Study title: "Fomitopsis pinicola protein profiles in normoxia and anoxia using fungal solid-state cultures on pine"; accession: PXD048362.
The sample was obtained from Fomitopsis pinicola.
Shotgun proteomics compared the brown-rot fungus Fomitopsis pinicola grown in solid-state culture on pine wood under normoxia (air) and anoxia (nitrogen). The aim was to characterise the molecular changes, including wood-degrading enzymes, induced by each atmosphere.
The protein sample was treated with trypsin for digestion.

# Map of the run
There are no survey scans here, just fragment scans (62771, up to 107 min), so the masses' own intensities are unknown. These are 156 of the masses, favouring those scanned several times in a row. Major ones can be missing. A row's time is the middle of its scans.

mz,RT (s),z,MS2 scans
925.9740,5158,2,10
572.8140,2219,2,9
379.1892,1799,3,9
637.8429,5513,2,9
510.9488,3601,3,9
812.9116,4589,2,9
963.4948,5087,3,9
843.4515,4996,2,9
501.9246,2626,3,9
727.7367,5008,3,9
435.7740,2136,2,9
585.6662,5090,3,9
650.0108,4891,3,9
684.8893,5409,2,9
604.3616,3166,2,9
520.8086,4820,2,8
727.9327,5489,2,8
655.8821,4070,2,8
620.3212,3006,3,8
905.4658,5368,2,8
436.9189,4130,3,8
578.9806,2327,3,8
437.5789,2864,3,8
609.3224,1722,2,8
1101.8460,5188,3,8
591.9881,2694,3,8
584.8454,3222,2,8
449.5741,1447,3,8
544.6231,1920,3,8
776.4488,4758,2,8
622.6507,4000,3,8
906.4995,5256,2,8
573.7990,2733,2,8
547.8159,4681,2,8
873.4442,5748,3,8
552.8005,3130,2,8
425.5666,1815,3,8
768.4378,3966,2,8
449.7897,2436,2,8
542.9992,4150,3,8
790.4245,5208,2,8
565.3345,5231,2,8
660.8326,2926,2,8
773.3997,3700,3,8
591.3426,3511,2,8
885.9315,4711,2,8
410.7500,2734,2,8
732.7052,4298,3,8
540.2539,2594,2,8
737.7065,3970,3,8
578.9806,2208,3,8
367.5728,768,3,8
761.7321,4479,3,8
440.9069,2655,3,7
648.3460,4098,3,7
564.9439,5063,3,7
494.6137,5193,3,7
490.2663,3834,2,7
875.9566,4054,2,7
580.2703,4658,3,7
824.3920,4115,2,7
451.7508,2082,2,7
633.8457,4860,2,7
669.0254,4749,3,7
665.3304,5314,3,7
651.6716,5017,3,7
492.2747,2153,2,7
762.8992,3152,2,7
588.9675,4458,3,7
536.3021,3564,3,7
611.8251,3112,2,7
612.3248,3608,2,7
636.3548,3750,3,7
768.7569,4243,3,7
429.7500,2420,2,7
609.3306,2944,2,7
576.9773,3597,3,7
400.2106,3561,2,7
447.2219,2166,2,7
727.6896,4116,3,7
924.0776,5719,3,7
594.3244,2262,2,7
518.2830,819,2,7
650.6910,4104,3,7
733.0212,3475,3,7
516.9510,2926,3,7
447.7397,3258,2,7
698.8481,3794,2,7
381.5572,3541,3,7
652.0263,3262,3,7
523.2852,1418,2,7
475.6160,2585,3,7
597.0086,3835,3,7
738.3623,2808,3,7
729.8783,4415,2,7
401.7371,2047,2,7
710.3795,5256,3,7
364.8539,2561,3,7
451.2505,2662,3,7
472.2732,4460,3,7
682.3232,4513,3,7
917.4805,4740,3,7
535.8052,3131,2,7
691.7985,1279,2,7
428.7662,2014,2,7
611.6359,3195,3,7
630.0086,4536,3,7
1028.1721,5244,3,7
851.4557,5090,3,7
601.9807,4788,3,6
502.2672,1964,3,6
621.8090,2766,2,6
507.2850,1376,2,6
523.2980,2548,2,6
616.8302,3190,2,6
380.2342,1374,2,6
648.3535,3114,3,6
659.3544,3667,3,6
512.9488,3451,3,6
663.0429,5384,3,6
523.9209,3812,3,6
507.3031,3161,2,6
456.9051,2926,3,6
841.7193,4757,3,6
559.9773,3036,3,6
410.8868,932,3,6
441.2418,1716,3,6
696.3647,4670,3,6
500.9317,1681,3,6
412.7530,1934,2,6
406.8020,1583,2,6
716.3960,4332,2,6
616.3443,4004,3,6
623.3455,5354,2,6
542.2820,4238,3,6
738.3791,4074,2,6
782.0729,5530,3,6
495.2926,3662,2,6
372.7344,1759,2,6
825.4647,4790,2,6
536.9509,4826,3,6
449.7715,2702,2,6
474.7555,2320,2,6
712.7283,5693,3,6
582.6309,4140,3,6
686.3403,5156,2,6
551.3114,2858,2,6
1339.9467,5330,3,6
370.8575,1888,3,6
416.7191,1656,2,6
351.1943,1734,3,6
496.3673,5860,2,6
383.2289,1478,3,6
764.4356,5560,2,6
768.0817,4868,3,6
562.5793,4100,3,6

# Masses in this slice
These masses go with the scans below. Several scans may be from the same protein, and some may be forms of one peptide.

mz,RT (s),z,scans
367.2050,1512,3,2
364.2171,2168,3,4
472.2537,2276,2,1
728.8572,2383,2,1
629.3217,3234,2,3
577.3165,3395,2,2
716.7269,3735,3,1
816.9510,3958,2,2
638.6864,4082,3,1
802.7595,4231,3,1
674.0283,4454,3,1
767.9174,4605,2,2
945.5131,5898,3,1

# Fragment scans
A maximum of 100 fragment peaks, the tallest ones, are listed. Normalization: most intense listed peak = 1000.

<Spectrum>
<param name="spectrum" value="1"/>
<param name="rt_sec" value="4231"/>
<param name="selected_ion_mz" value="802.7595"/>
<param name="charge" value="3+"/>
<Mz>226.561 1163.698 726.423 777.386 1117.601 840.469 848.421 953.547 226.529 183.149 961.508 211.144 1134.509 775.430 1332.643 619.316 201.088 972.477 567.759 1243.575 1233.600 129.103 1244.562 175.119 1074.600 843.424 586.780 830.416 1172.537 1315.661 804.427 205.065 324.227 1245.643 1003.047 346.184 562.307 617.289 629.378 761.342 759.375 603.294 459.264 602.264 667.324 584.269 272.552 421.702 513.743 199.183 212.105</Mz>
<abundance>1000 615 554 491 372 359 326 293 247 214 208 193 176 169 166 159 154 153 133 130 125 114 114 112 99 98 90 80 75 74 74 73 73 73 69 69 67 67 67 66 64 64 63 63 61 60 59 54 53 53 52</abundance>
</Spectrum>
Best candidate: DTQKEQLEAEAPIINPGLIGNR, probability 99%
Source protein: Clathrin heavy chain (FOMPIDRAFT_98027, S8FRR9, Fomitopsis schrenkii)
Ions assigned:
y1	175.119
y3	346.184
y4	459.264
y6	629.378
y7	726.423
y8	840.469
y9	953.547
y11	1163.698
b7	843.424
b8	972.477
b10	1172.537
b10(2+)	586.780
b11	1243.575
b5-H2O	584.269
b9-NH3(2+)	513.743
internal PII	324.227
Probably mixed in: KTLNDNGFEDVVIIAGTGAQSTR (3+, m/z 802.75): y6 619.316, y8 777.386, y9 848.421, y10 961.508, b10 1134.509, b12 1332.643

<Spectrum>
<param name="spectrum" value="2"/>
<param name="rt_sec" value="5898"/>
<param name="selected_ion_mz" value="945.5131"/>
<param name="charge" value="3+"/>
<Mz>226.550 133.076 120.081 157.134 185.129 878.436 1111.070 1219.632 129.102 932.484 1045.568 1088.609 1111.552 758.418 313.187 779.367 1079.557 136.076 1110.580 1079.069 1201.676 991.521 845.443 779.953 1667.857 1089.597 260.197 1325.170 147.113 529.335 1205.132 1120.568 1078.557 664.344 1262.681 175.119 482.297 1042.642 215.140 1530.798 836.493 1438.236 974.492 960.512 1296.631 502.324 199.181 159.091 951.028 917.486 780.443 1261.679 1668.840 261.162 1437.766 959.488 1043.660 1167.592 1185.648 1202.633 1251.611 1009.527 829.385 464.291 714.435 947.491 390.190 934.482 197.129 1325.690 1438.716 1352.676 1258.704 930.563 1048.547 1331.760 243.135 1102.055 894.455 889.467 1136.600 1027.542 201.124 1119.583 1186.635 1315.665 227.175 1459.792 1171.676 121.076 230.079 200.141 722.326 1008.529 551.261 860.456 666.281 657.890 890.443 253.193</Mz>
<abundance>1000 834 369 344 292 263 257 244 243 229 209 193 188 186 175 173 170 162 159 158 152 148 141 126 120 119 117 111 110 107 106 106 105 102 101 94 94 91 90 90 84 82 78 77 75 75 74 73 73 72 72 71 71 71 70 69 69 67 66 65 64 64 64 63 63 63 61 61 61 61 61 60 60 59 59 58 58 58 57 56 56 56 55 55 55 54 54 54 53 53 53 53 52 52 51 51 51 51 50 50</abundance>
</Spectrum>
Best candidate: LAQIC(cam)GLNVVVHAEELPALVQLYER, probability 90%
Source protein: Clathrin heavy chain (FOMPIDRAFT_98027, S8FRR9, Fomitopsis schrenkii)
Ions assigned:
y1	175.119
y9	1088.609
y10	1201.676
y12	1459.792
y13	1530.798
y14	1667.857
y21(2+)	1205.132
y22(2+)	1261.679
y23(2+)	1325.690
b2	185.129
b3	313.187
b21-NH3(2+)	1119.583
a2	157.134
Imm-Y	136.076

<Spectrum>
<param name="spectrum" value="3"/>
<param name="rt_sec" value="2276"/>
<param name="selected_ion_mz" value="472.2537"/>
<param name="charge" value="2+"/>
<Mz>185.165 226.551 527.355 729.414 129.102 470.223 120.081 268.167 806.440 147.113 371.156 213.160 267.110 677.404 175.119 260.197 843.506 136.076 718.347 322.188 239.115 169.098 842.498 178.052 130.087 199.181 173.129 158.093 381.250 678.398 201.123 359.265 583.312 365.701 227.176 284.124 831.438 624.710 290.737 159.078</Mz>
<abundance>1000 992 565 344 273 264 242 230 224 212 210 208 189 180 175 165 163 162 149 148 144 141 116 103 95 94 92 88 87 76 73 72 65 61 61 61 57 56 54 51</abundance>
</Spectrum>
Best candidate: HELLEFR, probability 90%
Source protein: Clathrin heavy chain (FOMPIDRAFT_98027, S8FRR9, Fomitopsis schrenkii)
Ions assigned:
y1	175.119
y2	322.188
y5	677.404
y6	806.440
b2	267.110
y1-NH3	158.093
a2	239.115
Imm-F	120.081
Probably mixed in: VLSDPAVLK (2+, m/z 471.29): y1 147.113, b2 213.160, y2 260.197, y3 359.265, y5 527.355, b6 583.312, y7 729.414, y8 842.498

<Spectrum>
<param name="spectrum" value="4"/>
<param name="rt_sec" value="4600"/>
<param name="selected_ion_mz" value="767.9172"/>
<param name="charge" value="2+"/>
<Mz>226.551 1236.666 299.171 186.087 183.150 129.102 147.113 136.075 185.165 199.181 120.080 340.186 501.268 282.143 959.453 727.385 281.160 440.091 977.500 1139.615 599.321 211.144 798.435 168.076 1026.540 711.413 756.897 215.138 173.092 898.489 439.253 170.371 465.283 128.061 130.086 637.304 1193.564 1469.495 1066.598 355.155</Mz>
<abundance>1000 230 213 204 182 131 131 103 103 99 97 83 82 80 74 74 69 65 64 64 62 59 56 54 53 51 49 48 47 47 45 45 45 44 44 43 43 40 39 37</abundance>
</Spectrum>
Best candidate: QGIPIEVAQFAYAK, probability 99%
Source protein: Ribose-5-phosphate isomerase (FOMPIDRAFT_39757, S8F5X7, Fomitopsis schrenkii)
Ions assigned:
y1	147.113
y5	599.321
y6	727.385
y9	1026.540
y10	1139.615
y11	1236.666
b2	186.087
b3	299.171
y1-H2O	129.102
y1-NH3	130.086
b2-H2O	168.076
b3-H2O	281.160
b3-NH3	282.143
internal PIE	340.186
internal PIEV	439.253
Imm-F	120.080
Imm-Y	136.075

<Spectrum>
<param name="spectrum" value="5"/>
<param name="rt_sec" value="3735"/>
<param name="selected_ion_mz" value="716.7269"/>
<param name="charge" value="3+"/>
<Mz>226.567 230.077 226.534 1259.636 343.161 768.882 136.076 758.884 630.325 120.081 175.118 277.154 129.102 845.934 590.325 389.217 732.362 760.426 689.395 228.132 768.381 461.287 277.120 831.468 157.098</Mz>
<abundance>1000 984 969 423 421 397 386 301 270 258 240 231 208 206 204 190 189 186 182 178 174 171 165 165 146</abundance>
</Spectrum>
Best candidate: LATTLIYLGENQAAVESARK, probability 90%
Source protein: Clathrin heavy chain (FOMPIDRAFT_98027, S8FRR9, Fomitopsis schrenkii)
Ions assigned:
y4	461.287
y5	590.325
y6	689.395
y7	760.426
y8	831.468
y12	1259.636
y12(2+)	630.325
y14(2+)	768.381
y1-H2O	129.102
Imm-Y	136.076

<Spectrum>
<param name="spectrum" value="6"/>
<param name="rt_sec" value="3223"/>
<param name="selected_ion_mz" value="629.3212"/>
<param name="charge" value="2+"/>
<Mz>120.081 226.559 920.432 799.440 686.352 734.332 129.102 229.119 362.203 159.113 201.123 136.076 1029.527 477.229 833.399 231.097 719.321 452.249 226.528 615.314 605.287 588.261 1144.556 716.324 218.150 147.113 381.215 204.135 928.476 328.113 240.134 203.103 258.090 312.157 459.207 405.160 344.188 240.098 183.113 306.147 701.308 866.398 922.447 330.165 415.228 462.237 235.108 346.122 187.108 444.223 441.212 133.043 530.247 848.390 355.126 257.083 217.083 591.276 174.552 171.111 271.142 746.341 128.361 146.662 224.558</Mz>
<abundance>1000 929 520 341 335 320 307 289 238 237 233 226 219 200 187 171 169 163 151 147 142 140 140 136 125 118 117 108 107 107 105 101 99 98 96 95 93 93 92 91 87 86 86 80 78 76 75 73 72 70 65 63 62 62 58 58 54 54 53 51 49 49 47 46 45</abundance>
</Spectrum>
Best candidate: IDTELAYAYAK, probability 99%
Source protein: Clathrin heavy chain (FOMPIDRAFT_98027, S8FRR9, Fomitopsis schrenkii)
Ions assigned:
y1	147.113
y2	218.150
y3	381.215
y4	452.249
y5	615.314
y6	686.352
y7	799.440
y8	928.476
y9	1029.527
y10	1144.556
b2	229.119
b3	330.165
b4	459.207
y1-H2O	129.102
b3-H2O	312.157
a2	201.123
internal AYA	306.147
internal DTE-H2O	328.113
internal DTE	346.122
Imm-Y	136.076
Probably mixed in: EKGFPC(cam)FVSVEQDGTGK (3+, m/z 628.96): y2 204.135, y4 362.203, b4 462.237, y5 477.229, y6 605.287, b6 719.321, y7 734.332, y8 833.399, y9 920.432

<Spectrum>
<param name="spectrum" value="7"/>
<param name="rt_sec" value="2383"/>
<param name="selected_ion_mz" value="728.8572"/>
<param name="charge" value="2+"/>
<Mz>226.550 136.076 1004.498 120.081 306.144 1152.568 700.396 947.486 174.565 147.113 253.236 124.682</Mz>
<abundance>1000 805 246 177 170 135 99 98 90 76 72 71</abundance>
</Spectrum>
Best candidate: AAYFGNQDGSVTVK, probability 90%
Source protein: Ribose-5-phosphate isomerase (FOMPIDRAFT_39757, S8F5X7, Fomitopsis schrenkii)
Ions assigned:
y1	147.113
y9	947.486
y10	1004.498
b3	306.144
Imm-F	120.081
Imm-Y	136.076

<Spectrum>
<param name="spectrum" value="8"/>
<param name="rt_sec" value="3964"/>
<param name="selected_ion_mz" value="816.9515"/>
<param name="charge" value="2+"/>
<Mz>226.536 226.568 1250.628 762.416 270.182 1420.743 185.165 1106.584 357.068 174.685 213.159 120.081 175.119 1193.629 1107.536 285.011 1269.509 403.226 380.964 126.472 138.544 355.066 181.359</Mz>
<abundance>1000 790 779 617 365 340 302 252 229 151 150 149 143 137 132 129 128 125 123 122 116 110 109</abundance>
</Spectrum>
Best candidate: VIGIGSGSTVPYVVER, probability 99%
Source protein: Ribose-5-phosphate isomerase (FOMPIDRAFT_39757, S8F5X7, Fomitopsis schrenkii)
Ions assigned:
y1	175.119
y3	403.226
y6	762.416
y10	1106.584
y11	1193.629
y12	1250.628
y14	1420.743
b2	213.159
b3	270.182
a2	185.165

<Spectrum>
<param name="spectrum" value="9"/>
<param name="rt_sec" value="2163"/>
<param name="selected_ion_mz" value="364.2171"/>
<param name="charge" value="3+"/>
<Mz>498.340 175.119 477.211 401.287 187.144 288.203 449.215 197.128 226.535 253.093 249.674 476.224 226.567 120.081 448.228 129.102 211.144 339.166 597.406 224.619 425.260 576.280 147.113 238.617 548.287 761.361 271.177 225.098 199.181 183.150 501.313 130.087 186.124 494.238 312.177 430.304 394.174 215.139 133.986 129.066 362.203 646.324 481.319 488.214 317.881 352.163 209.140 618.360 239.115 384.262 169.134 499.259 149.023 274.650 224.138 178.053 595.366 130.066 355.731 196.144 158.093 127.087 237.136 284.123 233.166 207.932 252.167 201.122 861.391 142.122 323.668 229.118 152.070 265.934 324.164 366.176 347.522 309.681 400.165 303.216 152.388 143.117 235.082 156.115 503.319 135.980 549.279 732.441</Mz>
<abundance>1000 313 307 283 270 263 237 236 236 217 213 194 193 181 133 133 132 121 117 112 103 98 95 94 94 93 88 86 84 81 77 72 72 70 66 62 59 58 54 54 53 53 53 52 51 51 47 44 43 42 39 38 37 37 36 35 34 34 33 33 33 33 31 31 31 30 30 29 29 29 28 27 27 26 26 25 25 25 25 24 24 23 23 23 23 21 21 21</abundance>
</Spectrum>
Best candidate: QIDHVPLIR, probability 99%
Source protein: Clathrin heavy chain (FOMPIDRAFT_98027, S8FRR9, Fomitopsis schrenkii)
Ions assigned:
y1	175.119
y2	288.203
y3	401.287
y4	498.340
y4(2+)	249.674
y5	597.406
b4	494.238
y1-NH3	158.093
y2-NH3	271.177
y3-NH3	384.262
b2-H2O	224.138
b3-H2O	339.166
b4-H2O	476.224
b4-NH3	477.211
b4-H2O(2+)	238.617
b5-NH3	576.280
internal VP-CO	169.134
internal PL-CO	183.150
internal VP	197.128
internal ID-CO	201.122
internal HV-CO	209.140
internal PL	211.144
internal DH-CO	225.098
internal ID	229.118
internal HV	237.136
internal DH	253.093
internal DHV	352.163
internal IDH	366.176
internal DHVP	449.215

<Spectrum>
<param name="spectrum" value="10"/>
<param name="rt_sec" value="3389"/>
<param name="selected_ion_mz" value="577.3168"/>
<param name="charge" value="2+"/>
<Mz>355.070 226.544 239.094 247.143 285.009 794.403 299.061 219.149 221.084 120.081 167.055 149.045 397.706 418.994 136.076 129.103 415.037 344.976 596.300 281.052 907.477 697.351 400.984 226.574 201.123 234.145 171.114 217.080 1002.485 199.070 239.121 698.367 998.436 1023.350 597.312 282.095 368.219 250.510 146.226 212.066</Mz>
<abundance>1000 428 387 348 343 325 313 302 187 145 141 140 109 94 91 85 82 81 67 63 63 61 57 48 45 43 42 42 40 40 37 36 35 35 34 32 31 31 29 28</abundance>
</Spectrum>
Best candidate: VFIPTSFQSK, probability 99%
Source protein: Ribose-5-phosphate isomerase (FOMPIDRAFT_39757, S8F5X7, Fomitopsis schrenkii)
Ions assigned:
y2	234.145
y5	596.300
y6	697.351
y7	794.403
y7(2+)	397.706
y8	907.477
b2	247.143
y1-H2O	129.103
a2	219.149
Imm-F	120.081

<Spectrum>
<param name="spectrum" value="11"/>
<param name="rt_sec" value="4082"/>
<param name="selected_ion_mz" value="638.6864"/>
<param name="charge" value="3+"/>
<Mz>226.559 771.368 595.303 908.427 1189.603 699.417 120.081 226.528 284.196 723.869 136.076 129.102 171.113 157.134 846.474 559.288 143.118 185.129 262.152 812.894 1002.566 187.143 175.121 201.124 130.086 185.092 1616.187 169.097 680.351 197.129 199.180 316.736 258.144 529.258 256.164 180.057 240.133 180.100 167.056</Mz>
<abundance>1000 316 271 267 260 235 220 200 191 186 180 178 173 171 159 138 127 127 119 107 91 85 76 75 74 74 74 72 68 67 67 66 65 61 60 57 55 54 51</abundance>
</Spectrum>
Best candidate: unknown

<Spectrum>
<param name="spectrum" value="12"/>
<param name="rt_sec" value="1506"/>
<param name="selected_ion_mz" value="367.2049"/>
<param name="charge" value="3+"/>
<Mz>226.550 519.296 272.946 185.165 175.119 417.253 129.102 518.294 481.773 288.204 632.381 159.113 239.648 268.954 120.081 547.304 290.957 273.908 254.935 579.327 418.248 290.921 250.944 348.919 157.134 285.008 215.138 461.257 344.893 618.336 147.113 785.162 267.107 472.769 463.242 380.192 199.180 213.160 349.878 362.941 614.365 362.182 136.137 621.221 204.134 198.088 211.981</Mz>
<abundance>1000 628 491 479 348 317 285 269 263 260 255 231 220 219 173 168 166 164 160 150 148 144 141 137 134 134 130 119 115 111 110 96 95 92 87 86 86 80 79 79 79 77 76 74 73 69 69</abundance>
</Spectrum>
Best candidate: HELLEFRR, probability 95%
Source protein: Clathrin heavy chain (FOMPIDRAFT_98027, S8FRR9, Fomitopsis schrenkii)
Ions assigned:
y1	175.119
y3(2+)	239.648
y6(2+)	417.253
y7(2+)	481.773
b2	267.107
b3	380.192
b7(2+)	463.242
y3-NH3	461.257
y7-H2O(2+)	472.769
b3-H2O	362.182
Imm-F	120.081

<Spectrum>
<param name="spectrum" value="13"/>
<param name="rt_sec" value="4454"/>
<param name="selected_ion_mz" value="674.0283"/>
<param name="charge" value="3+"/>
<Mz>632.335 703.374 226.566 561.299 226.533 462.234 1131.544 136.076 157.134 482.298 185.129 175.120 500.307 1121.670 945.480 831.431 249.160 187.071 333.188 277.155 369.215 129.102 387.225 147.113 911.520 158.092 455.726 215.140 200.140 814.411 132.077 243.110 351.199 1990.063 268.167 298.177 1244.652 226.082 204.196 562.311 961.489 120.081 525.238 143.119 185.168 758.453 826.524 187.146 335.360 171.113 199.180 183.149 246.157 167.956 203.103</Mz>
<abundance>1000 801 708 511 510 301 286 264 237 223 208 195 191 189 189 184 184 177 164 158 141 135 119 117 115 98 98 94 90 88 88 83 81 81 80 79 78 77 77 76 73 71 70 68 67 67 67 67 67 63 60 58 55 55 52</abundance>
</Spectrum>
Relative to scan 5, this peptide measures about 128.10 Da lighter. Moved by the same mass: scan 5's y4 to 333.188 (y3 here), y5 to 462.234 (y4 here), y6 to 561.299 (y5 here), y7 to 632.335 (y6 here), y8 to 703.374 (y7 here).
Best candidate: LATTLIYLGENQAAVESAR, probability 99%
Source protein: Clathrin heavy chain (FOMPIDRAFT_98027, S8FRR9, Fomitopsis schrenkii)
Ions assigned:
y1	175.120
y2	246.157
y3	333.188
y4	462.234
y5	561.299
y6	632.335
y7	703.374
y8	831.431
y9	945.480
y11	1131.544
b2	185.129
b4	387.225
b5	500.307
y1-NH3	158.092
y8-NH3	814.411
b3-H2O	268.167
b4-H2O	369.215
b5-H2O	482.298
b7-H2O	758.453
a2	157.134
internal LG-CO	143.119
internal LG	171.113
internal GE	187.071
internal TL-CO	187.146
internal TT	203.103
internal TL	215.140
internal NQ	243.110
internal IY-CO	249.160
internal IY	277.155
Imm-Y	136.076

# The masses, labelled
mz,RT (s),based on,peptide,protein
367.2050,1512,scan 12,HELLEFRR,Clathrin heavy chain (S8FRR9)
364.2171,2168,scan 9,QIDHVPLIR,Clathrin heavy chain (S8FRR9)
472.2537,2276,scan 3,HELLEFR,Clathrin heavy chain (S8FRR9)
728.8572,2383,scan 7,AAYFGNQDGSVTVK,Ribose-5-phosphate isomerase (S8F5X7)
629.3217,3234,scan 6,IDTELAYAYAK,Clathrin heavy chain (S8FRR9)
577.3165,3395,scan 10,VFIPTSFQSK,Ribose-5-phosphate isomerase (S8F5X7)
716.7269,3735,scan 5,LATTLIYLGENQAAVESARK,Clathrin heavy chain (S8FRR9)
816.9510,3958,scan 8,VIGIGSGSTVPYVVER,Ribose-5-phosphate isomerase (S8F5X7)
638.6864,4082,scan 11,not assigned,-
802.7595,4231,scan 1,DTQKEQLEAEAPIINPGLIGNR,Clathrin heavy chain (S8FRR9)
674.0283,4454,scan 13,LATTLIYLGENQAAVESAR,Clathrin heavy chain (S8FRR9)
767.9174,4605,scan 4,QGIPIEVAQFAYAK,Ribose-5-phosphate isomerase (S8F5X7)
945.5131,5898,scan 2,LAQIC(cam)GLNVVVHAEELPALVQLYER,Clathrin heavy chain (S8FRR9)

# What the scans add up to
- Scans 1, 2, 3, 5, 6, 9, 12 and 13: 8 peptides of Clathrin heavy chain (FOMPIDRAFT_98027, S8FRR9, Fomitopsis schrenkii). These scans cover residues 1175-1185, 1233-1252, 1274-1298, 1447-1455, 1508-1515 and 1630-1651 of its 1686 residues.
- Scans 4, 7, 8 and 10: 4 peptides of Ribose-5-phosphate isomerase (FOMPIDRAFT_39757, S8F5X7, Fomitopsis schrenkii). These scans cover residues 38-53, 66-75, 150-163 and 234-247 of its 302 residues.